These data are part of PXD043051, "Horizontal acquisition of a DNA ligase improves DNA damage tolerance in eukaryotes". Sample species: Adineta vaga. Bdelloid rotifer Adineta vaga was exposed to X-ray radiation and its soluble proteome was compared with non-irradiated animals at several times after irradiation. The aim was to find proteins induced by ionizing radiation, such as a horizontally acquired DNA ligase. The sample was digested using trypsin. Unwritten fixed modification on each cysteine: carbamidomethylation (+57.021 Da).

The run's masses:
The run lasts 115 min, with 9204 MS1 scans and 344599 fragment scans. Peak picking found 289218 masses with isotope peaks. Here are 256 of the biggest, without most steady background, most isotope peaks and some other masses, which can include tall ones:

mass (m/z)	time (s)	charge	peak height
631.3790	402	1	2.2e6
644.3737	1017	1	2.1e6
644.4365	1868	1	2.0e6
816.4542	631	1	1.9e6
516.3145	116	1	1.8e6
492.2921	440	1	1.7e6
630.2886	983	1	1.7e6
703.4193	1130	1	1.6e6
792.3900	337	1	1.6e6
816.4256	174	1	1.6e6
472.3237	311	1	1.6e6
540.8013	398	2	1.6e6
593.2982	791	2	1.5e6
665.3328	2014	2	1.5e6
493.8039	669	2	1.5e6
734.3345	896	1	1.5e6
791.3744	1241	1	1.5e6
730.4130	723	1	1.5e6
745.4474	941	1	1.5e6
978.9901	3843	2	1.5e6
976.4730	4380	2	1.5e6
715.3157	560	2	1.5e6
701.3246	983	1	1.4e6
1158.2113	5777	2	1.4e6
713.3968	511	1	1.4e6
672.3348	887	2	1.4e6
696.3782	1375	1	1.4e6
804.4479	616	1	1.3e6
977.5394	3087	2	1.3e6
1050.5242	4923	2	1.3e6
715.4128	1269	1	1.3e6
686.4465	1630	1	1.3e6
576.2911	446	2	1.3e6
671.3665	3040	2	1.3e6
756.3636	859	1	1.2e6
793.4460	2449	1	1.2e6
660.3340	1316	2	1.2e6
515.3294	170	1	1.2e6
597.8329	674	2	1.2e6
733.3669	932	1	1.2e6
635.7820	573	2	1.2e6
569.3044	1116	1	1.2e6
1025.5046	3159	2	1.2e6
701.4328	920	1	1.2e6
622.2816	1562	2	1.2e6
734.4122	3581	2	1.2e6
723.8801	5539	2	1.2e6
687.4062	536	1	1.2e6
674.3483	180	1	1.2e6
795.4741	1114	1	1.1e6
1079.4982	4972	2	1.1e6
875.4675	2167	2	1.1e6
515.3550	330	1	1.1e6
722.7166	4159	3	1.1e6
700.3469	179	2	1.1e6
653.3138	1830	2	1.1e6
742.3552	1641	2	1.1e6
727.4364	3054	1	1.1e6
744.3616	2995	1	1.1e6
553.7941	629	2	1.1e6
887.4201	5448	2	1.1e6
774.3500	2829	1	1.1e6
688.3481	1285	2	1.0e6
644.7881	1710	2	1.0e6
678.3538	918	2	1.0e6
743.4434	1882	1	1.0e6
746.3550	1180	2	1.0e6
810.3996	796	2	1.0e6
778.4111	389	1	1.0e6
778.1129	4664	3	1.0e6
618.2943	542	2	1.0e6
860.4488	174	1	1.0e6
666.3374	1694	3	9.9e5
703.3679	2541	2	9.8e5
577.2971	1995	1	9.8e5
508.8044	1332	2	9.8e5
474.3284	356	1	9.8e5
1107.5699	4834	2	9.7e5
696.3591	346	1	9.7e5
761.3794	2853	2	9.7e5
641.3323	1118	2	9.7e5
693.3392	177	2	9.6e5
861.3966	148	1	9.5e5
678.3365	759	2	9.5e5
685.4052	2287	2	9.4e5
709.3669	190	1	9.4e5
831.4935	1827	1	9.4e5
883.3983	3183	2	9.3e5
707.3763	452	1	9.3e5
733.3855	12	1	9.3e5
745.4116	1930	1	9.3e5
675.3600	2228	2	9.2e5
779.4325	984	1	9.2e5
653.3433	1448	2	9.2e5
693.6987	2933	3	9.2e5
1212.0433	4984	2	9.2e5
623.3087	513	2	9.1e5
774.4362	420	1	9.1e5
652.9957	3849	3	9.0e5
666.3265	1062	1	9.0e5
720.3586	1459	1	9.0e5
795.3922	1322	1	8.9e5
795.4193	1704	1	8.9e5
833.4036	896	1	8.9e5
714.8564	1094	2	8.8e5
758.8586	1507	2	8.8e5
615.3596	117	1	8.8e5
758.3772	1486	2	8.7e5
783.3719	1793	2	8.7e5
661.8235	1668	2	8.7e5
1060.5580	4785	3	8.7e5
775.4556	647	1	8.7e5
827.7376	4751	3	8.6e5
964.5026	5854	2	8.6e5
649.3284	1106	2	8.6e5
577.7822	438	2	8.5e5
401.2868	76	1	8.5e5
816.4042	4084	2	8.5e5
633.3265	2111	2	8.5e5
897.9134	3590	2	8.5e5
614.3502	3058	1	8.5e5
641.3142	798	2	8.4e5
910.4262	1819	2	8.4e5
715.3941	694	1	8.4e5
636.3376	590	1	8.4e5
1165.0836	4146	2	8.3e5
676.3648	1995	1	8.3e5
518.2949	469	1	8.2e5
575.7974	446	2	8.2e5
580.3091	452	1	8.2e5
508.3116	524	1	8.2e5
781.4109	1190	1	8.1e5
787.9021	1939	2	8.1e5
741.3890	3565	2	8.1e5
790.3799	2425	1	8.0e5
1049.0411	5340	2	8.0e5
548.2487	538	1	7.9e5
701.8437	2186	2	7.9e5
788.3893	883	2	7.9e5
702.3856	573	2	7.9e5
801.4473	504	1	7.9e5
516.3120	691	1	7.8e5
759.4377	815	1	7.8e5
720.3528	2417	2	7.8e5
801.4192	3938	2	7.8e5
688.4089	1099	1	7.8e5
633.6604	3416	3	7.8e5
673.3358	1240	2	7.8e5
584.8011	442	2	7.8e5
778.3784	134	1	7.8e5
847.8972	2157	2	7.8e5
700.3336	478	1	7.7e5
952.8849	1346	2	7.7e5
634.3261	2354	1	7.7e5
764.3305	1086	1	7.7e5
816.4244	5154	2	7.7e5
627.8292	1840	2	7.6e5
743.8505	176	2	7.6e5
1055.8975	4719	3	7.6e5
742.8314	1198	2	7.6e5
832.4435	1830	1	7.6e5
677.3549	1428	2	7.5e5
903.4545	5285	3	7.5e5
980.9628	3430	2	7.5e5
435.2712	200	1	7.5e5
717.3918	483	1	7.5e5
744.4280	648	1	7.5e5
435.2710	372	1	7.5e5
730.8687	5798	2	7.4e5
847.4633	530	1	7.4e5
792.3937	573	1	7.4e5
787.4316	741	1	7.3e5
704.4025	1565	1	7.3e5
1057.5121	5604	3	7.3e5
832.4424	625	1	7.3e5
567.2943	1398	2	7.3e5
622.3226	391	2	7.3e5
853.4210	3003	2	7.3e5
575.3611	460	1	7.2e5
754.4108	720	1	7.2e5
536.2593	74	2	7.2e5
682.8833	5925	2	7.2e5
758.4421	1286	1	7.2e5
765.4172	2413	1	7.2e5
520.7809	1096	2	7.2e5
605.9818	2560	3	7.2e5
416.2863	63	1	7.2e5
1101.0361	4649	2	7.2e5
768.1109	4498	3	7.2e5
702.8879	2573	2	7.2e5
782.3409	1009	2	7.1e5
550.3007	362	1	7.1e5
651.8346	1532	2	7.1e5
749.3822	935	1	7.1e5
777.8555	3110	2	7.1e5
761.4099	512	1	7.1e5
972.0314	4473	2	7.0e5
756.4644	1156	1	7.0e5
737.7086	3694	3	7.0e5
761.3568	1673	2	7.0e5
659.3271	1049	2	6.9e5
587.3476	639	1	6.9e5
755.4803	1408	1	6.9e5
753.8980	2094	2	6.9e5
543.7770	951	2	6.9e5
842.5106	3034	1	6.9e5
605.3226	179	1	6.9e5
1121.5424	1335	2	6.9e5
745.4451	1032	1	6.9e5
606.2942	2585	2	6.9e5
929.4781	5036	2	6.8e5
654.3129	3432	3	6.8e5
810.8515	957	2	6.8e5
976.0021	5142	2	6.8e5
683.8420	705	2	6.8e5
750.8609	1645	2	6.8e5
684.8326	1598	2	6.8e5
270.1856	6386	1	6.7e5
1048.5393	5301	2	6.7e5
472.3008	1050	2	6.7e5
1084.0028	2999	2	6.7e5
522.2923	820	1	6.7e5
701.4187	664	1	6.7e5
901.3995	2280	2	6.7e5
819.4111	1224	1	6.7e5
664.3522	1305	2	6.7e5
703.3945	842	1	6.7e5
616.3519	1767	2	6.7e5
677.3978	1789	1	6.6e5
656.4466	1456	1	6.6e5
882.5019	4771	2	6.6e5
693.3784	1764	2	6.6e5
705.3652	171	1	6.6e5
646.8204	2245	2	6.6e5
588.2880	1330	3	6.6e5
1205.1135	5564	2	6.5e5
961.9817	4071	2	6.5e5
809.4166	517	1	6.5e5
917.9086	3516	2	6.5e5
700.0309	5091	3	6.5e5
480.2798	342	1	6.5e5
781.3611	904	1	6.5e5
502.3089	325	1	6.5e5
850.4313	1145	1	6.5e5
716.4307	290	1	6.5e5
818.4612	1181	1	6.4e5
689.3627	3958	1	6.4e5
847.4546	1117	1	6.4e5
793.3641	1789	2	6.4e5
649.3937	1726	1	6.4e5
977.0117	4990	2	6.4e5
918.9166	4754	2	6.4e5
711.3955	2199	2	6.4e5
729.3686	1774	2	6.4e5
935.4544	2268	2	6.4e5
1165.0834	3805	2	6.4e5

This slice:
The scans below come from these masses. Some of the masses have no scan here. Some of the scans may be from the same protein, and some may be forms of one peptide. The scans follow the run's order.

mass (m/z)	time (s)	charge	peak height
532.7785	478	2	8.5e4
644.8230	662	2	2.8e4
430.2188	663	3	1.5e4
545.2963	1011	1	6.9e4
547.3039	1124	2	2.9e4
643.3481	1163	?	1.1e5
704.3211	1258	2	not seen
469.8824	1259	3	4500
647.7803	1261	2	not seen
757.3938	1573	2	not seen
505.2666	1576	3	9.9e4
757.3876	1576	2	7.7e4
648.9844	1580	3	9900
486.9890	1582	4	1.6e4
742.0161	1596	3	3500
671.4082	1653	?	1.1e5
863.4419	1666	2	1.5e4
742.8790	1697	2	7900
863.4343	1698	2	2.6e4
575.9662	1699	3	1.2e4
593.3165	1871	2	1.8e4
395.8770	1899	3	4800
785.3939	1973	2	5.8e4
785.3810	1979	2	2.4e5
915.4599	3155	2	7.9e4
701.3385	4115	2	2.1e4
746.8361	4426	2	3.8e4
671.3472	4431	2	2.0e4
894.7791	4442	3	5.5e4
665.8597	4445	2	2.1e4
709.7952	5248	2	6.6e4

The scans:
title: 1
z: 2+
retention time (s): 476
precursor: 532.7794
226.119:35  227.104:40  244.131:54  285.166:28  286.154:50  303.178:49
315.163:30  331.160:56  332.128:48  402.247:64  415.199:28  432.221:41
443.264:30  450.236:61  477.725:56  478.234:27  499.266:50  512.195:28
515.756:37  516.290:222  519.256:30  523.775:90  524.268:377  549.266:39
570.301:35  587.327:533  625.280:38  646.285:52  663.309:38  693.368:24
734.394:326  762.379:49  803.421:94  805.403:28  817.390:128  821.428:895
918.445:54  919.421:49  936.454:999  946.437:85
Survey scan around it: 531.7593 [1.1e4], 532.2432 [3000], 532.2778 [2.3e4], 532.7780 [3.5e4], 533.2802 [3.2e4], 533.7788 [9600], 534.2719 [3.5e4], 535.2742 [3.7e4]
Ion assignments: y2 +QR 303.18 | y3 +V 402.25 | y4 +N 516.29 | y5 +A 587.33 | y6 +F 734.39 | y7 +S 821.43 | y8 +D 936.45 | b2 +KD 244.13 | b3 +S 331.16 | b4 +F 478.23 | b5 +A 549.27 | b6 +N 663.31 | b7 +V 762.38 | y2-H2O 285.17 | y2-NH3 286.15 | y4-NH3 499.27 | y5-NH3 570.30 | y7-H2O 803.42 | y8-H2O 918.45 | y8-NH3 919.42 | b2-H2O 226.12 | b2-NH3 227.10 | b6-NH3 646.29 | a4 450.24 | p-H2O^2+ 523.78 | p-NH3^2+ 524.27
Proposed peptide: KDSFANVQR
Posterior probability: 99%

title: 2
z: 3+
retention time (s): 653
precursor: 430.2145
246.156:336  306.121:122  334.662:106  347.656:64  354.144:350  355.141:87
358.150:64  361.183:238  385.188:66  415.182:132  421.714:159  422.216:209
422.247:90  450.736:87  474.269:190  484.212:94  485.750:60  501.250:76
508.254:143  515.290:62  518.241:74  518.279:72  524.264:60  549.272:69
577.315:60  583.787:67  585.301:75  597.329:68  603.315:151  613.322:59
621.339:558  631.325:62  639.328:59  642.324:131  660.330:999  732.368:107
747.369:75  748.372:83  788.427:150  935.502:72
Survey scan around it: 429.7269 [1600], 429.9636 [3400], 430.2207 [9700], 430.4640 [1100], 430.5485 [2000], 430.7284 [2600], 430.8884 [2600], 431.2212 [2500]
Ion assignments: y2 +AR 246.16 | y3 +D 361.18 | y4 +I 474.27 | y5 +E 603.32 | y6 +G 660.33 | y7 +K 788.43 | y8 +F 935.50 | b3 +HSE 354.14 | y5-H2O 585.30 | y6-H2O 642.32 | y9-NH3^2+ 524.26 | b6-H2O^2+ 334.66 | int GEID 415.18
Proposed peptide: HSEFKGEIDAR
Posterior probability: 99%

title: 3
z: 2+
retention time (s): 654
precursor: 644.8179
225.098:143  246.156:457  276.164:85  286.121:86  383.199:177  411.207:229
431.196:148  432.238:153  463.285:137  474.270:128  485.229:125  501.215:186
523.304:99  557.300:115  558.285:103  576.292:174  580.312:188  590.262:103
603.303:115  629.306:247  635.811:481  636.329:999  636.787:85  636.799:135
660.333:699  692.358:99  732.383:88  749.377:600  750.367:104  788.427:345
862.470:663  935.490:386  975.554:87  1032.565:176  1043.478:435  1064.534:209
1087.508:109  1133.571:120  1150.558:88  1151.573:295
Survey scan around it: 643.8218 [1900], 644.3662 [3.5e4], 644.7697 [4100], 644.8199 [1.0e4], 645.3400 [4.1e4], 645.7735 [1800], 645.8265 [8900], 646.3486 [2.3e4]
Same neutral mass as scan 2, at another charge and at about the same time. Recurring here: that scan's y2, y4, y5, y6, y7 and y8.
Ion assignments: y2 +AR 246.16 | y4 +ID 474.27 | y5 +E 603.30 | y6 +G 660.33 | y7 +K 788.43 | y8 +F 935.49 | y9 +E 1064.53 | y10 +S 1151.57 | y10^2+ 576.29 | b2 +HS 225.10 | b4 +EF 501.22 | b5 +K 629.31 | b9 1043.48 | y10-H2O 1133.57 | p-H2O^2+ 635.81
Proposed peptide: HSEFKGEIDAR
Posterior probability: 99%

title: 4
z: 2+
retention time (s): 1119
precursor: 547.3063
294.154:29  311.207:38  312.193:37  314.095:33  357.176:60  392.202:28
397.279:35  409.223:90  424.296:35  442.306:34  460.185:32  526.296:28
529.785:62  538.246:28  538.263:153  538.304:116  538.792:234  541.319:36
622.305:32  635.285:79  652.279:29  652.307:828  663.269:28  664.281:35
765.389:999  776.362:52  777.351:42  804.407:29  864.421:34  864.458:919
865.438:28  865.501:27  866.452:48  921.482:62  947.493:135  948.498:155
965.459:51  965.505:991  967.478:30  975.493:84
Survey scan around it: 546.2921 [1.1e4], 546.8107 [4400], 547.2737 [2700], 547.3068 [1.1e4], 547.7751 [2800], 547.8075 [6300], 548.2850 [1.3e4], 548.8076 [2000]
Ion assignments: y3 +SFR 409.22 | y4 +E 538.26 | y5 +N 652.31 | y6 +L 765.39 | y7 +V 864.46 | y8 +T 965.51 | b4 442.31 | y5-NH3 635.29 | y8-H2O 947.49 | b3-H2O 311.21 | b3-NH3 312.19 | b4-H2O 424.30 | p-H2O^2+ 538.30 | p-NH3^2+ 538.79 | int LNE 357.18 | y8-H2O M+1 948.50
Proposed peptide: KTVLNESFR
Posterior probability: 98%

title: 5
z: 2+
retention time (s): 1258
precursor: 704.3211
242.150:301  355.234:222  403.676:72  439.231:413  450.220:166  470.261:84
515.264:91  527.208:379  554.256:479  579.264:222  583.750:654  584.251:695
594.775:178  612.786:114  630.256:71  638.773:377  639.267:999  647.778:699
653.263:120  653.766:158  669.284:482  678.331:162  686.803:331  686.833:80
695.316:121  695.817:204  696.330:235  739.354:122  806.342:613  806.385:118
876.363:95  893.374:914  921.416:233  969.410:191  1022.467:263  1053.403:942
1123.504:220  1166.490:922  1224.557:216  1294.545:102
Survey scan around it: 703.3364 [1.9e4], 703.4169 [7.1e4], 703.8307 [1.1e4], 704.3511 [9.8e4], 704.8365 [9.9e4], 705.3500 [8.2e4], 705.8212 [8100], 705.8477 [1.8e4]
Ion assignments: y3 +TYR 439.23 | y4 +D 554.26 | y5 +D 669.28 | y6 +H 806.34 | y6^2+ 403.68 | y7 +S 893.37 | y8 +C 1053.40 | y8^2+ 527.21 | y9 +I 1166.49 | y9^2+ 583.75 | y10 +Q 1294.55 | y10^2+ 647.78 | b2 +IQ 242.15 | b3 +I 355.23 | b4 +C 515.26 | b6 +SH 739.35 | b8 +DD 969.41 | y10-H2O^2+ 638.77 | y10-NH3^2+ 639.27 | p-H2O^2+ 695.32 | y9^2+ M+1 584.25 | p-H2O^2+ M+1 695.82
Proposed peptide: IQICSHDDTYR
Posterior probability: 99%

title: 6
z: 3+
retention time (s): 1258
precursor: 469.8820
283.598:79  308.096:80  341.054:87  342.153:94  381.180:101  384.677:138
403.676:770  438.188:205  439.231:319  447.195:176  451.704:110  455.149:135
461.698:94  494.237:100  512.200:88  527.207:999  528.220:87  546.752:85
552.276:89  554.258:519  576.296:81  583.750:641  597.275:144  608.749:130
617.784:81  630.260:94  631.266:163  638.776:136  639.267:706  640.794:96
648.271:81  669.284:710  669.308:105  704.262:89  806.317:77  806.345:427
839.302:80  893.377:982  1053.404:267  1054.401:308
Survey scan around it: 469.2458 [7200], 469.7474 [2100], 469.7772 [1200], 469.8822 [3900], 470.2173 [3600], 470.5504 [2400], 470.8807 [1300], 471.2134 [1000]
The same neutral mass as scan 5, in a different charge state and at about the same time. The peaks in common include that scan's y4, y5, y6, y6^2+, y7, y8, y8^2+ and y9^2+.
Ion assignments: y3 +TYR 439.23 | y4 +D 554.26 | y5 +D 669.28 | y6 +H 806.35 | y6^2+ 403.68 | y7 +S 893.38 | y7^2+ 447.20 | y8 +C 1053.40 | y8^2+ 527.21 | y9^2+ +I 583.75 | y7-H2O^2+ 438.19 | y10-H2O^2+ 638.78 | y10-NH3^2+ 639.27 | b10-NH3^2+ 608.75 | y8 M+1 1054.40
Proposed peptide: IQICSHDDTYR
Posterior probability: 99%

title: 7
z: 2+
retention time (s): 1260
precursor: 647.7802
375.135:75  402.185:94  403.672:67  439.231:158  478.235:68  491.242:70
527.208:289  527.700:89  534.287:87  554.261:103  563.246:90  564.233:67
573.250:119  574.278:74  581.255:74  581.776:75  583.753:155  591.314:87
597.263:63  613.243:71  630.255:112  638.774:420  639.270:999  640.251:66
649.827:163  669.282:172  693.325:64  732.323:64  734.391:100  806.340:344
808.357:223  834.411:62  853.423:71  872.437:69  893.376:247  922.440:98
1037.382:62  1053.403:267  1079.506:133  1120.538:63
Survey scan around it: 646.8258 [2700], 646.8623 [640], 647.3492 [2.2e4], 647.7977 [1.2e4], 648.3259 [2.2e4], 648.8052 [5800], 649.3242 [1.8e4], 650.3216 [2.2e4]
Relative to scan 6, this peptide measures about 113.08 Da lighter. The peaks in common include that scan's y4, y5, y6, y6^2+, y7, y8, y8^2+ and y9^2+.
Ion assignments: y3 +TYR 439.23 | y4 +D 554.26 | y5 +D 669.28 | y6 +H 806.34 | y6^2+ 403.67 | y7 +S 893.38 | y8 +C 1053.40 | y8^2+ 527.21 | y9^2+ +I 583.75 | b3 +QIC 402.19 | p-H2O^2+ 638.77 | p-NH3^2+ 639.27
Proposed peptide: QICSHDDTYR
Posterior probability: 99%

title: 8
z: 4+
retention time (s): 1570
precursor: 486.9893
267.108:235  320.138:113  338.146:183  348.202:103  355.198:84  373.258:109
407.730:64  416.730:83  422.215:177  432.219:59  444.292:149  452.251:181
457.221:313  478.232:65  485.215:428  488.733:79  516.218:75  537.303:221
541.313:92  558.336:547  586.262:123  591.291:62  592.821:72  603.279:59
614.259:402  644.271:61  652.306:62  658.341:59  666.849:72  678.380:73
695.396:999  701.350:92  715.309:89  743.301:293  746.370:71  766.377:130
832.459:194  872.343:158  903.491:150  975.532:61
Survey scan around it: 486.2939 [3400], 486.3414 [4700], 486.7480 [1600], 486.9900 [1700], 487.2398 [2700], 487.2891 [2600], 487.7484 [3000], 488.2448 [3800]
Ion assignments: y3 +VVR 373.26 | y4 +A 444.29 | y5 +N 558.34 | y6 +H 695.40 | y6^2+ 348.20 | y7 +H 832.46 | y7^2+ 416.73 | y8 +A 903.49 | y8^2+ 452.25 | y10^2+ +VA 537.30 | b2 +HE 267.11 | b3 +A 338.15 | b4 +F 485.22 | b5 +E 614.26 | b6 +E 743.30 | b7 +E 872.34 | y5-NH3 541.31 | y11-H2O^2+ 592.82 | b3-H2O 320.14 | a4 457.22 | a5 586.26 | a6 715.31 | int HNAV 422.22
Proposed peptide: HEAFEEEVAAHHNAVVR
Posterior probability: 99%

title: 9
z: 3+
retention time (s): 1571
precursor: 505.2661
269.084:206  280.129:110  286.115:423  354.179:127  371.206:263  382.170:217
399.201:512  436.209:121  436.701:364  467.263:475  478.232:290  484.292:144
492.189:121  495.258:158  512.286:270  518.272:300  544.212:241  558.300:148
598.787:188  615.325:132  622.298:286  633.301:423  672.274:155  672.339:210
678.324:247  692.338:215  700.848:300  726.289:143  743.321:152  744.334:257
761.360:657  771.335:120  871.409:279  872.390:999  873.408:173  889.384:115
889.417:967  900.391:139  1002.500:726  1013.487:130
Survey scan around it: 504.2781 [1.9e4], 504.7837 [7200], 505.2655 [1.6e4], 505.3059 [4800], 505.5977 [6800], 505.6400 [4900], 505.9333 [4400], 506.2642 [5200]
Ion assignments: y4 518.27 | y5 +D 633.30 | y6 +Q 761.36 | y7 +Q 889.42 | y8 +I 1002.50 | y9^2+ +L 558.30 | y10^2+ +N 615.33 | y11^2+ +N 672.34 | y12^2+ +G 700.85 | b4 399.20 | b5 +L 512.29 | y6-NH3 744.33 | y7-H2O 871.41 | y7-NH3 872.39 | y7-H2O^2+ 436.21 | y7-NH3^2+ 436.70 | y12-NH3^2+ 692.34 | b4-NH3 382.17 | b5-NH3 495.26 | a4 371.21 | a5 484.29 | int GNN 286.12
Proposed peptide: IGNNLIQQDHYAK
Posterior probability: 99%

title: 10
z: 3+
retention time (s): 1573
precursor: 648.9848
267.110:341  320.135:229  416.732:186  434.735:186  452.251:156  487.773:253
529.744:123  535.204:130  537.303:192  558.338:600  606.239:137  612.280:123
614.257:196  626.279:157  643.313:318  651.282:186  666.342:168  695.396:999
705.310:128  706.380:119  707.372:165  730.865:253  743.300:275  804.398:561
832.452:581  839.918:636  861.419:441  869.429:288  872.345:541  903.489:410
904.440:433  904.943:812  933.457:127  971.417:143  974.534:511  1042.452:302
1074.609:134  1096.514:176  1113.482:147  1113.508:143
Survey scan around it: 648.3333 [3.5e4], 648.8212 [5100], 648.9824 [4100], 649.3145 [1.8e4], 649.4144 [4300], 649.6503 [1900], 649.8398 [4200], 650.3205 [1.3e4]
Same neutral mass as scan 8, in a different charge state and at about the same time. Recurring here: scan 8's b7, y5, y6, y7, y7^2+, y8, y8^2+ and y10^2+.
Ion assignments: y5 558.34 | y6 +H 695.40 | y7 +H 832.45 | y7^2+ 416.73 | y8 +A 903.49 | y8^2+ 452.25 | y9 +A 974.53 | y9^2+ 487.77 | y10^2+ +V 537.30 | y12^2+ +EE 666.34 | y13^2+ +E 730.87 | y14^2+ +F 804.40 | y15^2+ +A 839.92 | y16^2+ +E 904.44 | b2 +HE 267.11 | b5 +AFE 614.26 | b6 +E 743.30 | b7 +E 872.35 | b8 +V 971.42 | b9 +A 1042.45 | b10 +A 1113.48 | b3-H2O 320.14 | p-NH3^3+ 643.31 | int FEEE 535.20 | y16^2+ M+1 904.94
Proposed peptide: HEAFEEEVAAHHNAVVR
Posterior probability: 99%

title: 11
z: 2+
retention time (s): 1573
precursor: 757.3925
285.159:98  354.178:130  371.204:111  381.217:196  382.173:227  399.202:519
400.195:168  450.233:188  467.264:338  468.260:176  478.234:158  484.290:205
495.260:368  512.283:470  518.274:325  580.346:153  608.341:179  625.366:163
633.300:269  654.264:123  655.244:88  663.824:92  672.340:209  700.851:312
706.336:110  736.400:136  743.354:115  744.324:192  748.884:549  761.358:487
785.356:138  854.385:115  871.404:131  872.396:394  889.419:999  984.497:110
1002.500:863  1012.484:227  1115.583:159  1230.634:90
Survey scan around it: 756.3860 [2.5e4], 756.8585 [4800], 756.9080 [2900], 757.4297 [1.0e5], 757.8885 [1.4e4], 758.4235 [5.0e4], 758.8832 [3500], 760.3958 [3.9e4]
The same neutral mass as scan 9, at another charge and at about the same time. Shared peaks include scan 9's b5, y4, y5, y6, y7, y8, y11^2+ and y12^2+.
Ion assignments: y3 +YAK 381.22 | y4 +H 518.27 | y5 +D 633.30 | y6 +Q 761.36 | y7 +Q 889.42 | y8 +I 1002.50 | y9 +L 1115.58 | y11^2+ +NN 672.34 | y12^2+ +G 700.85 | b3 +IGN 285.16 | b4 +N 399.20 | b5 +L 512.28 | b6 +I 625.37 | y6-H2O 743.35 | y6-NH3 744.32 | y7-H2O 871.40 | y7-NH3 872.40 | y8-H2O 984.50 | y11-NH3^2+ 663.82 | b4-NH3 382.17 | b5-NH3 495.26 | b6-NH3 608.34 | b7-NH3 736.40 | a4 371.20 | a5 484.29 | p-NH3^2+ 748.88
Proposed peptide: IGNNLIQQDHYAK
Posterior probability: 99%

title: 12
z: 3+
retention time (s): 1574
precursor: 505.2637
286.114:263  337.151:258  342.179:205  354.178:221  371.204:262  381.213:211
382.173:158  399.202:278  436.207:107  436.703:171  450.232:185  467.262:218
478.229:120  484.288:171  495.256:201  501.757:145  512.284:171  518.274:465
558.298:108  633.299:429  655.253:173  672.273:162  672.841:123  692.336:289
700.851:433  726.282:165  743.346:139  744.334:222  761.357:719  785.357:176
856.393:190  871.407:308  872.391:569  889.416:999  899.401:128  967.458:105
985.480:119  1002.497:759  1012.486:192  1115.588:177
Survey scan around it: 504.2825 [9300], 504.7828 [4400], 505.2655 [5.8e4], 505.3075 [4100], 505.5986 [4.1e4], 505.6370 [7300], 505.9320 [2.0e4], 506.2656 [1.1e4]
The same neutral mass as scan 11, in a different charge state and at about the same time. Shared peaks include that scan's y3, y4, y5, y6, y7, y8, y9 and y12^2+.
Ion assignments: y3 +YAK 381.21 | y4 +H 518.27 | y5 +D 633.30 | y6 +Q 761.36 | y7 +Q 889.42 | y8 +I 1002.50 | y8^2+ 501.76 | y9 +L 1115.59 | y9^2+ 558.30 | y12^2+ +GNN 700.85 | b4 399.20 | b5 +L 512.28 | y6-H2O 743.35 | y6-NH3 744.33 | y7-H2O 871.41 | y7-NH3 872.39 | y7-H2O^2+ 436.21 | y7-NH3^2+ 436.70 | y8-NH3 985.48 | y12-NH3^2+ 692.34 | b4-NH3 382.17 | b5-NH3 495.26 | a4 371.20 | a5 484.29 | int GNN 286.11 | int NNL 342.18
Proposed peptide: IGNNLIQQDHYAK
Posterior probability: 99%

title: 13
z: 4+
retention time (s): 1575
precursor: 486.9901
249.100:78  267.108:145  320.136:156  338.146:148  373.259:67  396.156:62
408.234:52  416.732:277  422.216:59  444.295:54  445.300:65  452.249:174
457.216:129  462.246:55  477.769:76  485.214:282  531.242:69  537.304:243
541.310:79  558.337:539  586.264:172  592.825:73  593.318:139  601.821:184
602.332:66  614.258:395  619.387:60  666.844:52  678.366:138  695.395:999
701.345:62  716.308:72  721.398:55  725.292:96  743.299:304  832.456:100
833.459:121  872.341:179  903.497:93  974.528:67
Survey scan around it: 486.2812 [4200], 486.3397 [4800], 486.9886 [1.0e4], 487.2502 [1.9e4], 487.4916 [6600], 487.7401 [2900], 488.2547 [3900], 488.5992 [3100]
Same neutral mass as scan 10, at another charge and at about the same time. Recurring here: scan 10's y5, y6, y7, y7^2+, y8, y8^2+, y9 and y10^2+.
Ion assignments: y3 +VVR 373.26 | y4 +A 444.30 | y5 +N 558.34 | y6 +H 695.40 | y7 +H 832.46 | y7^2+ 416.73 | y8 +A 903.50 | y8^2+ 452.25 | y9 +A 974.53 | y10^2+ +V 537.30 | y11^2+ +E 601.82 | b2 +HE 267.11 | b3 +A 338.15 | b4 +F 485.21 | b5 +E 614.26 | b6 +E 743.30 | b7 +E 872.34 | y5-NH3 541.31 | y6-NH3 678.37 | y11-H2O^2+ 592.83 | y11-NH3^2+ 593.32 | b2-H2O 249.10 | b3-H2O 320.14 | b6-H2O 725.29 | a4 457.22 | a5 586.26 | int HNAV 422.22
Proposed peptide: HEAFEEEVAAHHNAVVR
Posterior probability: 99%

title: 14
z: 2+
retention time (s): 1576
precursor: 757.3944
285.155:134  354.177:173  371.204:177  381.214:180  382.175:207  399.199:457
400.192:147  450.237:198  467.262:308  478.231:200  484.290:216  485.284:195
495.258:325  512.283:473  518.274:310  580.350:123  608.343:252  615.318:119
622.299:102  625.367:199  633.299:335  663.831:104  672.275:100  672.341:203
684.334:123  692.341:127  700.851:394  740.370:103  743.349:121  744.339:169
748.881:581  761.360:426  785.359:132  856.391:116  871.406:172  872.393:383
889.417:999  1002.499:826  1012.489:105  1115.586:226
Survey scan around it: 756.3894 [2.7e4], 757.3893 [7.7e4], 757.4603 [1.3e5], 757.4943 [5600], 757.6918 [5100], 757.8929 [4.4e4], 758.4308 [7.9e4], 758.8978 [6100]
Same neutral mass as scan 9, in a different charge state and at about the same time. Shared peaks include scan 9's y4, y5, y6, y7, y8, y10^2+, y11^2+ and y12^2+.
Ion assignments: y3 +YAK 381.21 | y4 +H 518.27 | y5 +D 633.30 | y6 +Q 761.36 | y7 +Q 889.42 | y8 +I 1002.50 | y9 +L 1115.59 | y10^2+ +N 615.32 | y11^2+ +N 672.34 | y12^2+ +G 700.85 | b3 +IGN 285.16 | b4 +N 399.20 | b5 +L 512.28 | b6 +I 625.37 | b12^2+ 684.33 | y6-H2O 743.35 | y6-NH3 744.34 | y7-H2O 871.41 | y7-NH3 872.39 | y11-NH3^2+ 663.83 | y12-NH3^2+ 692.34 | b4-NH3 382.18 | b5-NH3 495.26 | b6-NH3 608.34 | a4 371.20 | a5 484.29 | p-NH3^2+ 748.88
Proposed peptide: IGNNLIQQDHYAK
Posterior probability: 99%

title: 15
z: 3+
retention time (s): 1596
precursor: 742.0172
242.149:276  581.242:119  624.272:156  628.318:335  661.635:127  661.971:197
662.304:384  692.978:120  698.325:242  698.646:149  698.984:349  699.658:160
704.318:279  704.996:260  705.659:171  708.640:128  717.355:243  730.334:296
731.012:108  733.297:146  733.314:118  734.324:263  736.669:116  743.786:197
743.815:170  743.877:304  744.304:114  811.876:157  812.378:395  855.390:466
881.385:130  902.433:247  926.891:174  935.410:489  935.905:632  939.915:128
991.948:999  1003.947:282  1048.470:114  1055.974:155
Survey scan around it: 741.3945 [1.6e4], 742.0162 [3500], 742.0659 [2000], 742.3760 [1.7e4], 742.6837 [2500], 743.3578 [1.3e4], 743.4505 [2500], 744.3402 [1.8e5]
Relative to scan 5, the neutral mass is about 816.40 Da heavier. The peaks in common include that scan's b2. Moved by the same mass, divided by the ion's charge: that scan's y6^2+ to 811.88 (y14^2+ here), y8^2+ to 935.41 (y16^2+ here), y9^2+ to 991.95 (y17^2+ here), y10^2+ to 1055.97 (y18^2+ here).
Ion assignments: y11^2+ 628.32 | y14^2+ +HDD 811.88 | y15^2+ +S 855.39 | y16^2+ +C 935.41 | y17^2+ +I 991.95 | y17^3+ 661.64 | y18^2+ +Q 1055.97 | y18^3+ 704.32 | b2 +IQ 242.15 | b16^2+ 939.92 | b17^2+ +Q 1003.95 | y16-NH3^2+ 926.89 | b12-H2O^2+ 743.82 | b12-NH3^2+ 744.30 | b15-H2O^2+ 881.39 | y17^3+ M+1 661.97 | y17^3+ M+2 662.30 | y16^2+ M+1 935.91
Proposed peptide: IQICSHDDTYRDSTSVQAK
Posterior probability: 90%

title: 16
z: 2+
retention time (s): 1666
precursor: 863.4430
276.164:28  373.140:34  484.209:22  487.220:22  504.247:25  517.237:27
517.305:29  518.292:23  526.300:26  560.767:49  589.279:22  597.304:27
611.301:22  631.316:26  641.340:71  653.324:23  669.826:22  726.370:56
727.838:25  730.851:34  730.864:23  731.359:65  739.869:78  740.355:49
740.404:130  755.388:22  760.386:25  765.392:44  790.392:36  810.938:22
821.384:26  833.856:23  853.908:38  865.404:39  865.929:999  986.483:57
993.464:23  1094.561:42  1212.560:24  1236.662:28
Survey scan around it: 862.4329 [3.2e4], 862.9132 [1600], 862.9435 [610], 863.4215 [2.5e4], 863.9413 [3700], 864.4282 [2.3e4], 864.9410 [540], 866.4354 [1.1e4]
Ion assignments: y4 517.31 | y7 +GAD 760.39 | y9 +PE 986.48 | b5 641.34 | b6 +V 740.40 | b10 1094.56 | b14^2+ 790.39
Proposed peptide: RIQQDVPEGADQIEK
Posterior probability: 99%

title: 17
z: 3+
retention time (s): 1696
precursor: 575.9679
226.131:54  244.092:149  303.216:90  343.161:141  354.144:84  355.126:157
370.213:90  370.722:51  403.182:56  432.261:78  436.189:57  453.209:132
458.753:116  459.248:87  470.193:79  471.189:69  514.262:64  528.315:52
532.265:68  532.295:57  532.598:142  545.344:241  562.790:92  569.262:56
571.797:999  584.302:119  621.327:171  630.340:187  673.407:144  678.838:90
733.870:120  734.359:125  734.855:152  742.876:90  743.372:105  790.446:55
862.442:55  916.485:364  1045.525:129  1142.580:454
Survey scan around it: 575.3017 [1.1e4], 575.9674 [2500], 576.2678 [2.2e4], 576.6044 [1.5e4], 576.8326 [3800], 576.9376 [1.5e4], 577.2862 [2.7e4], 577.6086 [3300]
Ion assignments: y2 +KR 303.22 | y3 +E 432.26 | y4 +I 545.34 | y5 +Q 673.41 | y8 +GAD 916.49 | y8^2+ 458.75 | y9 +E 1045.53 | y10 +P 1142.58 | y10^2+ 571.80 | y11^2+ +V 621.33 | y12^2+ +D 678.84 | y13^2+ +Q 742.88 | b3 +IQQ 370.21 | b5 +DV 584.30 | y4-NH3 528.32 | y9-H2O^2+ 514.26 | y10-H2O^2+ 562.79 | y13-H2O^2+ 733.87 | y13-NH3^2+ 734.36 | int QD 244.09 | int QDV 343.16 | int PEGAD 470.19 | y13-NH3^2+ M+1 734.86 | y13^2+ M+1 743.37
Proposed peptide: IQQDVPEGADQIEKR
Posterior probability: 99%

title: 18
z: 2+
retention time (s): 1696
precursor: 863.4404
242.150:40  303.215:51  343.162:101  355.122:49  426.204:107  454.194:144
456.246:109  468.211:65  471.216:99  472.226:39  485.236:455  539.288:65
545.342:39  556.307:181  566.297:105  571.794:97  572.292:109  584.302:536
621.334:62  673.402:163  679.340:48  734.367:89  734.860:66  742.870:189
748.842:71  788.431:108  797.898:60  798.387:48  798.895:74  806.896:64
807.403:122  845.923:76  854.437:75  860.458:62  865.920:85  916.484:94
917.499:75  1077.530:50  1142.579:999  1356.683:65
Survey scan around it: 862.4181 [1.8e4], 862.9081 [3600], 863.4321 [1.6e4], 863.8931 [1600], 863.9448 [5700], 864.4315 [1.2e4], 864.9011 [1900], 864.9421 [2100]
The same neutral mass as scan 17, at another charge and at about the same time. The peaks in common include scan 17's y2, y4, y5, y8, y10, y10^2+, y11^2+ and y13^2+.
Ion assignments: y2 +KR 303.22 | y4 +IE 545.34 | y5 +Q 673.40 | y6 +D 788.43 | y8 +GA 916.48 | y10 +PE 1142.58 | y10^2+ 571.79 | y11^2+ +V 621.33 | y12 +D 1356.68 | y13^2+ +Q 742.87 | y14^2+ +Q 806.90 | b2 +IQ 242.15 | b4 +QD 485.24 | b5 +V 584.30 | y13-NH3^2+ 734.37 | y14-H2O^2+ 797.90 | y14-NH3^2+ 798.39 | b4-NH3 468.21 | b5-H2O 566.30 | a5 556.31 | p-H2O^2+ 854.44 | int QDV 343.16 | y10^2+ M+1 572.29 | y14-NH3^2+ M+1 798.90 | y14^2+ M+1 807.40
Proposed peptide: IQQDVPEGADQIEKR
Posterior probability: 99%

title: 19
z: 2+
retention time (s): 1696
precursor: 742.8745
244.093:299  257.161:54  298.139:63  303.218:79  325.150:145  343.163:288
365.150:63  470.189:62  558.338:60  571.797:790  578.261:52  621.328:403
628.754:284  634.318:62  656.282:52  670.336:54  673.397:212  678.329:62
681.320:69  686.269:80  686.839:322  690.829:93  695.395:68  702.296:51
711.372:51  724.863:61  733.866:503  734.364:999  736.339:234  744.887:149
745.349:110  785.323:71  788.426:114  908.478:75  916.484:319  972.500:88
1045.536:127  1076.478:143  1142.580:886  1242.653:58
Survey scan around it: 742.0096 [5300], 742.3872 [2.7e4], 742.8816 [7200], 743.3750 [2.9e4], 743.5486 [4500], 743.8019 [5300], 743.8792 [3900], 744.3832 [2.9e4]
Compared with scan 18, the neutral mass is about 241.13 Da lighter. The two peak together, so the shorter may have broken off the longer in the ion source. Recurring here: scan 18's y2, y5, y6, y8, y10, y10^2+ and y11^2+. Shifted by that mass: that scan's b5 to 343.16 (b3 here).
Ion assignments: y2 +KR 303.22 | y5 +QIE 673.40 | y6 +D 788.43 | y8 +GA 916.48 | y9 +E 1045.54 | y10 +P 1142.58 | y10^2+ 571.80 | y11^2+ +V 621.33 | b2 +QD 244.09 | b3 +V 343.16 | y12-NH3^2+ 670.34 | b3-H2O 325.15 | p-H2O^2+ 733.87 | p-NH3^2+ 734.36 | int PEGAD 470.19
Proposed peptide: QDVPEGADQIEKR
Posterior probability: 99%

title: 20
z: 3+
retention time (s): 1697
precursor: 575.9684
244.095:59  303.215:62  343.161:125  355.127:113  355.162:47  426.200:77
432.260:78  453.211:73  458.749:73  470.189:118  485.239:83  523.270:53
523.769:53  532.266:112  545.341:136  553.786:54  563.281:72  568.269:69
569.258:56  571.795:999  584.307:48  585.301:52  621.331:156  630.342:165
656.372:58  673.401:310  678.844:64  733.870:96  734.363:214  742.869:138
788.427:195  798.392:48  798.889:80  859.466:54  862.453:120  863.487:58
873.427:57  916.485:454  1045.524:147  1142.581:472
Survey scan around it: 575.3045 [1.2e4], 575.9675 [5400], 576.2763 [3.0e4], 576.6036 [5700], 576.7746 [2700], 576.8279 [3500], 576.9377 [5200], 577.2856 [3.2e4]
Same precursor as scan 17 and at about the same time. Recurring here: that scan's y8, y8^2+, y9, y10, y10^2+, y11^2+, y12^2+ and y13^2+.
Ion assignments: y2 +KR 303.22 | y3 +E 432.26 | y4 +I 545.34 | y5 +Q 673.40 | y6 +D 788.43 | y7 +A 859.47 | y8 +G 916.49 | y8^2+ 458.75 | y9 +E 1045.52 | y9^2+ 523.27 | y10 +P 1142.58 | y10^2+ 571.80 | y11^2+ +V 621.33 | y12^2+ +D 678.84 | y13^2+ +Q 742.87 | b4 485.24 | b5 +V 584.31 | y5-NH3 656.37 | y10-NH3^2+ 563.28 | y13-H2O^2+ 733.87 | y13-NH3^2+ 734.36 | y14-NH3^2+ 798.39 | int QD 244.10 | int QDV 343.16 | int PEGA 355.16 | int PEGAD 470.19 | y9^2+ M+1 523.77 | y14-NH3^2+ M+1 798.89
Proposed peptide: IQQDVPEGADQIEKR
Posterior probability: 99%

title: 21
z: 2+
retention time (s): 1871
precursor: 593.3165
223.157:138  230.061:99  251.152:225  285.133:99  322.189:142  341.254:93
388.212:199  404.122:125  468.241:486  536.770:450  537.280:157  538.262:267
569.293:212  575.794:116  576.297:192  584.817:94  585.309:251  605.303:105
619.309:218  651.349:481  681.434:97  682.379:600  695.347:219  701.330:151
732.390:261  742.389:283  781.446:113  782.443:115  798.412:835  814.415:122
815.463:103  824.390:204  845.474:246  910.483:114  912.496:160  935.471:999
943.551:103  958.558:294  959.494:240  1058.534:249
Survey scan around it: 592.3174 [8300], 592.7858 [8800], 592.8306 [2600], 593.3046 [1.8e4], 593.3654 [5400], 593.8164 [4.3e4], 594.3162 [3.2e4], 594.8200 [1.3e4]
Ion assignments: y2 +FR 322.19 | y4 +SE 538.26 | y5 +L 651.35 | y6 +F 798.41 | y7 +H 935.47 | y7^2+ 468.24 | y8^2+ +H 536.77 | b2 +LH 251.15 | b3 +H 388.21 | a2 223.16 | int HF 285.13
Proposed peptide: LHHFLSEFR
Posterior probability: 99%

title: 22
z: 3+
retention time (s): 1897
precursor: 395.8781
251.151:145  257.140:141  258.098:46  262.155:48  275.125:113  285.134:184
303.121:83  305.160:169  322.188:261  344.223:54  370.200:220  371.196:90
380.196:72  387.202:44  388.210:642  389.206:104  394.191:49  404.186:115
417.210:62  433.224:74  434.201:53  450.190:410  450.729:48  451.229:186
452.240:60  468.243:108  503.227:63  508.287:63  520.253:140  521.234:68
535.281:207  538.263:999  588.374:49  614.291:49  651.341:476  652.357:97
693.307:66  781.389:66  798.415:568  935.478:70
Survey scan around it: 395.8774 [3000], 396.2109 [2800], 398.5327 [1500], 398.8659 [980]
Same neutral mass as scan 21, at another charge and at about the same time. The peaks in common include scan 21's b2, b3, y2, y4, y5, y6, y7 and y7^2+.
Ion assignments: y2 +FR 322.19 | y3 +E 451.23 | y4 +S 538.26 | y5 +L 651.34 | y6 +F 798.42 | y7 +H 935.48 | y7^2+ 468.24 | b2 +LH 251.15 | b3 +H 388.21 | b4 +F 535.28 | y2-NH3 305.16 | y3-H2O 433.22 | y3-NH3 434.20 | y4-H2O 520.25 | y4-NH3 521.23 | y6-NH3 781.39 | b3-H2O 370.20 | int HF-CO 257.14 | int HH 275.13 | int HF 285.13
Proposed peptide: LHHFLSEFR
Posterior probability: 99%

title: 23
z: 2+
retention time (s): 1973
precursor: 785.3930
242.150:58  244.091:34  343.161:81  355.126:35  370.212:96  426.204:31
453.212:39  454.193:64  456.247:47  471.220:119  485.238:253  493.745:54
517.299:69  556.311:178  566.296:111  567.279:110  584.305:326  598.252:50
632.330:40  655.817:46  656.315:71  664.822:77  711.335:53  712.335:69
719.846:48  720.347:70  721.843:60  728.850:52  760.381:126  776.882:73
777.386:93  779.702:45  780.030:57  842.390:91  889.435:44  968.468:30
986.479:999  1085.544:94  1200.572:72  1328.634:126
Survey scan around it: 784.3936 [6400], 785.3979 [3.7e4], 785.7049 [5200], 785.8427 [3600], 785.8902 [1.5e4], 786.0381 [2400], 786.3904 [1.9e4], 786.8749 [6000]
Against scan 18, the neutral mass is about 156.09 Da lighter. Shared peaks include scan 18's b2, b4 and b5. Moved by the same mass, divided by the ion's charge: scan 18's y5 to 517.30 (y4 here), y6 to 632.33 (y5 here), y8 to 760.38 (y7 here), y10 to 986.48 (y9 here), y10^2+ to 493.75 (y9^2+ here).
Ion assignments: y4 517.30 | y5 +D 632.33 | y7 +GA 760.38 | y8 +E 889.44 | y9 +P 986.48 | y9^2+ 493.75 | y10 +V 1085.54 | y11 +D 1200.57 | y12 +Q 1328.63 | y12^2+ 664.82 | y13^2+ +Q 728.85 | b2 +IQ 242.15 | b3 +Q 370.21 | b4 +D 485.24 | b5 +V 584.31 | y9-H2O 968.47 | y12-H2O^2+ 655.82 | y12-NH3^2+ 656.32 | y13-H2O^2+ 719.85 | y13-NH3^2+ 720.35 | b5-H2O 566.30 | b5-NH3 567.28 | a5 556.31 | p-NH3^2+ 776.88 | int QD 244.09 | int QDV 343.16 | int QQDV 471.22 | int PEGADQ 598.25 | p-NH3^2+ M+1 777.39
Proposed peptide: IQQDVPEGADQIEK
Posterior probability: 99%

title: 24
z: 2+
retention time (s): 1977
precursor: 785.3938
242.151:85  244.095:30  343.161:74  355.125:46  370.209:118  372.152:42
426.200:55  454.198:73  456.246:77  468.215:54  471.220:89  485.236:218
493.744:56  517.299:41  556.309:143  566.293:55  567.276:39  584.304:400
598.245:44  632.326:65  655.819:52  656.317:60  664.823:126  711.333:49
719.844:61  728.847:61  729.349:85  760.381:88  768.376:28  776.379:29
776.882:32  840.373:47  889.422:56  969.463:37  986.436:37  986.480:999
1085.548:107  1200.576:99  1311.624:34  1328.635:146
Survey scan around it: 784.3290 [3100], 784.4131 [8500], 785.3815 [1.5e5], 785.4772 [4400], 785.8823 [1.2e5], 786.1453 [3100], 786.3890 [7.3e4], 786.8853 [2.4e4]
The same precursor as scan 23 and at about the same time. The peaks in common include that scan's y8, y9, y9^2+, y10, y11, y12, y12^2+ and y13^2+.
Ion assignments: y4 517.30 | y5 +D 632.33 | y7 +GA 760.38 | y8 +E 889.42 | y9 +P 986.48 | y9^2+ 493.74 | y10 +V 1085.55 | y11 +D 1200.58 | y12 +Q 1328.64 | y12^2+ 664.82 | y13^2+ +Q 728.85 | b2 +IQ 242.15 | b3 +Q 370.21 | b4 +D 485.24 | b5 +V 584.30 | y9-NH3 969.46 | y12-H2O^2+ 655.82 | y13-H2O^2+ 719.84 | b5-H2O 566.29 | b5-NH3 567.28 | a5 556.31 | p-NH3^2+ 776.88 | int QD 244.10 | int QDV 343.16 | int QQD 372.15 | int QQDV 471.22 | int PEGADQ 598.25 | y12-H2O^2+ M+1 656.32 | y13^2+ M+1 729.35
Proposed peptide: IQQDVPEGADQIEK
Posterior probability: 99%

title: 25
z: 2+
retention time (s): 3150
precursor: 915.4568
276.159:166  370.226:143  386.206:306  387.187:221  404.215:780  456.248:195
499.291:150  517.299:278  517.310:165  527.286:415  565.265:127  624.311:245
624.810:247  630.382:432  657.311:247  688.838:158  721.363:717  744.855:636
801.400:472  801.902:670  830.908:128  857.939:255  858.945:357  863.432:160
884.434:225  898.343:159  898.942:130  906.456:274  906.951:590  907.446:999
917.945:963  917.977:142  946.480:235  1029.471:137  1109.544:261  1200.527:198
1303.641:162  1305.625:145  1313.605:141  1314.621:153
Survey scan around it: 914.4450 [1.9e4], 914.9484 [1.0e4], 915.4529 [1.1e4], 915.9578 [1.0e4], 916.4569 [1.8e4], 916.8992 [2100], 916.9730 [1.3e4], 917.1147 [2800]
Ion assignments: y2 +EK 276.16 | y3 +Q 404.22 | y4 +I 517.30 | y5 +L 630.38 | y8 +NSD 946.48 | y9 +Y 1109.54 | y11 +GH 1303.64 | y13^2+ +NA 744.86 | y14^2+ +L 801.40 | y15^2+ +L 857.94 | b4 456.25 | b5 +A 527.29 | b7 +GH 721.36 | b8 +Y 884.43 | b11 +NSD 1200.53 | b12 +L 1313.61 | b12^2+ 657.31 | y3-H2O 386.21 | y3-NH3 387.19 | y4-H2O 499.29 | p-H2O^2+ 906.46 | p-NH3^2+ 906.95 | y14^2+ M+1 801.90 | p-NH3^2+ M+1 907.45
Proposed peptide: DLLNAGHYNSDLIQEK
Posterior probability: 99%

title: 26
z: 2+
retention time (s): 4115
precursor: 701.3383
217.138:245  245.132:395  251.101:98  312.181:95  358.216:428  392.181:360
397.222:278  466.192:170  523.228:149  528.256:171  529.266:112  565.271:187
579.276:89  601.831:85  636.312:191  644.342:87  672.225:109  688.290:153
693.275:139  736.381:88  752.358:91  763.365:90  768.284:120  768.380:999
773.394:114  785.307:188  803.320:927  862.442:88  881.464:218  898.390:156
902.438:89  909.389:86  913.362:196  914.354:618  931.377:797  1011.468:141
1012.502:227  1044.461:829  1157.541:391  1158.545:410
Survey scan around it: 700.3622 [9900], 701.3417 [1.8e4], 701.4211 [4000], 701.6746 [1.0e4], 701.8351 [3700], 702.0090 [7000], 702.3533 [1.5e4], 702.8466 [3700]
Ion assignments: y3 +HLQ 397.22 | y4 +M 528.26 | y5 +C 688.29 | y6 +D 803.32 | y7 +Q 931.38 | y7^2+ 466.19 | y8 +L 1044.46 | y9 +L 1157.54 | y9^2+ 579.28 | b2 +LM 245.13 | b3 +L 358.22 | y6-H2O 785.31 | y7-H2O 913.36 | y7-NH3 914.35 | a2 217.14 | y9 M+1 1158.55
Proposed peptide: LMLLQDCMHLQ
Posterior probability: 99%

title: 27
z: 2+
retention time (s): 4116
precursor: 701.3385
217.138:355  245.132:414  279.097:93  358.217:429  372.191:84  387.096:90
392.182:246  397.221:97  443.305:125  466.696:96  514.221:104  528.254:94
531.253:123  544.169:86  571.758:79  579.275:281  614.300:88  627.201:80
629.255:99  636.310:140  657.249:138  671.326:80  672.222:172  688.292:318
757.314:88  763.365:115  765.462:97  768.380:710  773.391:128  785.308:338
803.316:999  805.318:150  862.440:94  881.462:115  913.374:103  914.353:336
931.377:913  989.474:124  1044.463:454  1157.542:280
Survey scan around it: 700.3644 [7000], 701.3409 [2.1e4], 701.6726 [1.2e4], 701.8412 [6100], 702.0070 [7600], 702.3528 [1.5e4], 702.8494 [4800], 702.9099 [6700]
Same precursor as scan 26 and at about the same time. The peaks in common include that scan's y3, y4, y5, y6, y7, y8, y9 and y9^2+.
Ion assignments: y3 +HLQ 397.22 | y4 +M 528.25 | y5 +C 688.29 | y6 +D 803.32 | y7 +Q 931.38 | y8 +L 1044.46 | y9 +L 1157.54 | y9^2+ 579.28 | b2 +LM 245.13 | b3 +L 358.22 | b9^2+ 571.76 | y6-H2O 785.31 | y7-H2O 913.37 | y7-NH3 914.35 | y8-NH3^2+ 514.22 | a2 217.14
Proposed peptide: LMLLQDCMHLQ
Posterior probability: 99%

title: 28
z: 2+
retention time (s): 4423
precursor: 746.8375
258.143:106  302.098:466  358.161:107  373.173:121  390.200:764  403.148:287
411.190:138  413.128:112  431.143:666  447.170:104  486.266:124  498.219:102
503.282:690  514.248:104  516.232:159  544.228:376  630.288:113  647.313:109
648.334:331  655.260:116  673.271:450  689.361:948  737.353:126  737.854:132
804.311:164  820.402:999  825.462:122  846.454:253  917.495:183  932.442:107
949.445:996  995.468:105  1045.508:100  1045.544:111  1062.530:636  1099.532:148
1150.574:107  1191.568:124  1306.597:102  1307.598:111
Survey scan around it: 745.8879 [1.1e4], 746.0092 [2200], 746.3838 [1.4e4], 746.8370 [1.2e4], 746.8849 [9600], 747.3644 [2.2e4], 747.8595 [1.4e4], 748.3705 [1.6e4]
Ion assignments: y3 +NEK 390.20 | y4 +I 503.28 | y5 +W 689.36 | y6 +M 820.40 | y7 +E 949.45 | y8 +L 1062.53 | y9 +E 1191.57 | y10 +D 1306.60 | b3 +DAD 302.10 | b4 +E 431.14 | b5 +L 544.23 | b6 +E 673.27 | b7 +M 804.31 | y2-H2O 258.14 | y3-NH3 373.17 | y8-NH3 1045.51 | b4-H2O 413.13 | b6-H2O 655.26 | a4 403.15 | a5 516.23 | int DEL 358.16 | int EMW 447.17 | y10 M+1 1307.60
Proposed peptide: DADELEMWINEK
Posterior probability: 99%

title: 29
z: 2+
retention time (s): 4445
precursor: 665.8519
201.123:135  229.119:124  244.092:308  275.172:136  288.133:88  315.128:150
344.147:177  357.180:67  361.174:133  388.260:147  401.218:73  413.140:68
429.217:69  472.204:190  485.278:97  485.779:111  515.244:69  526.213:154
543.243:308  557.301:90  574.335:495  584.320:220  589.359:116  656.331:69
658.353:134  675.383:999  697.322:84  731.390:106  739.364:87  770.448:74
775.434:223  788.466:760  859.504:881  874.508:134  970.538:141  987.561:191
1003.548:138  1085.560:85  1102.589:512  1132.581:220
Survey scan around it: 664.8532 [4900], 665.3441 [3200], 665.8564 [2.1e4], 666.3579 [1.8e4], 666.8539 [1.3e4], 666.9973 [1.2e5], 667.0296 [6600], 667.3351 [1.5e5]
Ion assignments: y2 +QK 275.17 | y3 +I 388.26 | y4 +W 574.34 | y5 +T 675.38 | y6 +L 788.47 | y7 +A 859.50 | y8 +Q 987.56 | y9 +D 1102.59 | b2 +DI 229.12 | b3 +D 344.15 | b4 +Q 472.20 | b5 +A 543.24 | b6 +L 656.33 | y5-NH3 658.35 | y6-H2O 770.45 | y8-NH3 970.54 | y8-H2O^2+ 485.28 | y9-NH3 1085.56 | b5-NH3 526.21 | b7-H2O 739.36 | a2 201.12 | a5 515.24 | int DQ 244.09 | int TW 288.13 | int DQA 315.13 | int IDQ 357.18 | int LTW 401.22 | y8-H2O^2+ M+1 485.78
Proposed peptide: DIDQALTWIQK
Posterior probability: 99%

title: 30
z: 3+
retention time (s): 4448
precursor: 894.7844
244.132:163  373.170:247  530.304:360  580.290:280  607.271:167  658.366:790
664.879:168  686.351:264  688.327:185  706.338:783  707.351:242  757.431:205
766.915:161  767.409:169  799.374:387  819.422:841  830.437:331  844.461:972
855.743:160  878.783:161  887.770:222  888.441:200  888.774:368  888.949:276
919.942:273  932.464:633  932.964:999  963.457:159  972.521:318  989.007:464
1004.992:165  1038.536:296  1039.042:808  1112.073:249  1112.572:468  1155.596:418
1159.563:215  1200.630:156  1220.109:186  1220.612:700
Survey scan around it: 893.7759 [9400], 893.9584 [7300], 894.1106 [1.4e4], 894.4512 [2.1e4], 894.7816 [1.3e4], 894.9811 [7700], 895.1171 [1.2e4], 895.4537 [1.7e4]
Ion assignments: y4 530.30 | y5 +Q 658.37 | y6 +V 757.43 | y7 +S 844.46 | y8 +Q 972.52 | y10 +DL 1200.63 | y13^2+ +FGK 766.92 | y15^2+ +ED 888.95 | y16^2+ +S 932.46 | y17^2+ +L 989.01 | y18^2+ +V 1038.54 | y19^2+ +F 1112.07 | y20^2+ +S 1155.60 | y21^2+ +E 1220.11 | b2 +DK 244.13 | b3 +E 373.17 | b5 +SF 607.27 | b6 +V 706.34 | b7 +L 819.42 | b14^2+ 799.37 | b16^2+ +LQ 919.94 | b17^2+ +S 963.46 | b6-H2O 688.33 | b8-H2O 888.44 | p-H2O^3+ 888.77 | y16^2+ M+1 932.96 | y19^2+ M+1 1112.57
Proposed peptide: DKESFVLSEDFGKDLQSVQNLQR
Posterior probability: 99%

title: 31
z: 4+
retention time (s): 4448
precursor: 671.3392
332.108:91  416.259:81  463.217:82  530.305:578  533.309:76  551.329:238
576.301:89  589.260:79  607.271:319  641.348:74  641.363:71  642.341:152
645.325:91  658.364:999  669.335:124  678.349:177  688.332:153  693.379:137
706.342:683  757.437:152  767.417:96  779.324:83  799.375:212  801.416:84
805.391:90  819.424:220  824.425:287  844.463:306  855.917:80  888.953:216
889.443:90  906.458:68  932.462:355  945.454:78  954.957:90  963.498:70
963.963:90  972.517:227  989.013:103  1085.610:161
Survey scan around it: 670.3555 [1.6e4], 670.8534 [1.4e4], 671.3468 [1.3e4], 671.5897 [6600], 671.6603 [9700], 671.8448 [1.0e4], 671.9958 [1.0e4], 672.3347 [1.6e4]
Same neutral mass as scan 30, at another charge and at about the same time. Shared peaks include that scan's y4, y5, y6, y7, y8, y15^2+, y16^2+ and y17^2+.
Ion assignments: y3 +LQR 416.26 | y4 +N 530.31 | y5 +Q 658.36 | y6 +V 757.44 | y7 +S 844.46 | y8 +Q 972.52 | y9 +L 1085.61 | y12^2+ +GKD 693.38 | y14^2+ +DF 824.43 | y15^2+ +E 888.95 | y16^2+ +S 932.46 | y17^2+ +L 989.01 | b5 607.27 | b6 +V 706.34 | b7 +L 819.42 | b8 +S 906.46 | b14^2+ 799.38 | b15^2+ +L 855.92 | b5-H2O 589.26 | b6-H2O 688.33 | b7-H2O 801.42 | b8-NH3 889.44 | b17-NH3^2+ 954.96 | a6 678.35 | int SED 332.11 | int ESFV 463.22
Proposed peptide: DKESFVLSEDFGKDLQSVQNLQR
Posterior probability: 99%

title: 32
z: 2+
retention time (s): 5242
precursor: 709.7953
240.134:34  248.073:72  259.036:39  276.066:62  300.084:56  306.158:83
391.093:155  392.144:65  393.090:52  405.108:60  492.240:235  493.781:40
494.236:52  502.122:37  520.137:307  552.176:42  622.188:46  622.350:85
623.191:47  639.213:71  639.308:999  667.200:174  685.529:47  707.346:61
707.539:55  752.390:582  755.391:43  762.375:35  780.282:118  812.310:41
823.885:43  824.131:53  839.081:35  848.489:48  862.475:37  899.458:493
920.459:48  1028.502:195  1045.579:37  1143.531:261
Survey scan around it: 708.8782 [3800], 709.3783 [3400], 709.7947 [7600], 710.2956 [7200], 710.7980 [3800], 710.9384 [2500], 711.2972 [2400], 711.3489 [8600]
Ion assignments: y2 +MR 306.16 | y3 +W 492.24 | y4 +F 639.31 | y5 +I 752.39 | y6 +F 899.46 | y7 +E 1028.50 | y8 +D 1143.53 | b2 +DC 276.07 | b3 +D 391.09 | b4 +E 520.14 | b5 +F 667.20 | b6 +I 780.28 | b4-H2O 502.12 | a2 248.07 | a5 639.21 | int DEF 392.14 | int CDE 405.11 | int CDEF 552.18
Proposed peptide: DCDEFIFWMR
Posterior probability: 99%

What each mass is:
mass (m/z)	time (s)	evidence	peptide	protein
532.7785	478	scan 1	KDSFANVQR	Spectrin alpha chain (A0A813WB21)
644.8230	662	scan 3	HSEFKGEIDAR	Spectrin alpha chain (A0A813WB21)
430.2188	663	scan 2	HSEFKGEIDAR	Spectrin alpha chain (A0A813WB21)
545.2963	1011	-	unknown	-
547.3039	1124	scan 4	KTVLNESFR	Spectrin alpha chain (A0A813WB21)
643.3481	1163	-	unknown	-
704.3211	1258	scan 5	IQICSHDDTYR	Spectrin alpha chain (A0A813WB21)
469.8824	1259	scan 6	IQICSHDDTYR	Spectrin alpha chain (A0A813WB21)
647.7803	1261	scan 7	QICSHDDTYR	Spectrin alpha chain (A0A813WB21)
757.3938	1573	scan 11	IGNNLIQQDHYAK	Spectrin alpha chain (A0A813WB21)
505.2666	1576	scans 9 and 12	IGNNLIQQDHYAK	Spectrin alpha chain (A0A813WB21)
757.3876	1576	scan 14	IGNNLIQQDHYAK	Spectrin alpha chain (A0A813WB21)
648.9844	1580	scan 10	HEAFEEEVAAHHNAVVR	Spectrin alpha chain (A0A813WB21)
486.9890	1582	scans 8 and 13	HEAFEEEVAAHHNAVVR	Spectrin alpha chain (A0A813WB21)
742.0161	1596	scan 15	IQICSHDDTYRDSTSVQAK	Spectrin alpha chain (A0A813WB21)
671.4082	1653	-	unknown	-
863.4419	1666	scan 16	RIQQDVPEGADQIEK	Spectrin alpha chain (A0A813WB21)
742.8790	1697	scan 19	QDVPEGADQIEKR	Spectrin alpha chain (A0A813WB21)
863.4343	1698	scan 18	IQQDVPEGADQIEKR	Spectrin alpha chain (A0A813WB21)
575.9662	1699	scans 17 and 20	IQQDVPEGADQIEKR	Spectrin alpha chain (A0A813WB21)
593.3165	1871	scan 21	LHHFLSEFR	Spectrin alpha chain (A0A813WB21)
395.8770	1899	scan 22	LHHFLSEFR	Spectrin alpha chain (A0A813WB21)
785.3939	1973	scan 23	IQQDVPEGADQIEK	Spectrin alpha chain (A0A813WB21)
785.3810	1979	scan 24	IQQDVPEGADQIEK	Spectrin alpha chain (A0A813WB21)
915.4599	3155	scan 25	DLLNAGHYNSDLIQEK	Spectrin alpha chain (A0A813WB21)
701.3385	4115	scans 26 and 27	LMLLQDCMHLQ	Spectrin alpha chain (A0A813WB21)
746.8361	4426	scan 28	DADELEMWINEK	Spectrin alpha chain (A0A813WB21)
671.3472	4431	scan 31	DKESFVLSEDFGKDLQSVQNLQR	Spectrin alpha chain (A0A813WB21)
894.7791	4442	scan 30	DKESFVLSEDFGKDLQSVQNLQR	Spectrin alpha chain (A0A813WB21)
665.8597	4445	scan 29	DIDQALTWIQK	Spectrin alpha chain (A0A813WB21)
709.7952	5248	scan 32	DCDEFIFWMR	Spectrin alpha chain (A0A813WB21)

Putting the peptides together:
- Scans 1, 2, 3, 4, 5, 6, 7, 8, 9, 10, 11, 12, 13, 14, 15, 16, 17, 18, 19, 20, 21, 22, 23, 24, 25, 26, 27, 28, 29, 30, 31 and 32: 19 peptides of Spectrin alpha chain (EDS130_LOCUS7387, A0A813WB21, Adineta ricciae). These scans cover residues 59-89, 93-109, 165-197, 222-237, 256-273, 305-337, 362-372, 377-387 and 438-453 of its 2350 residues.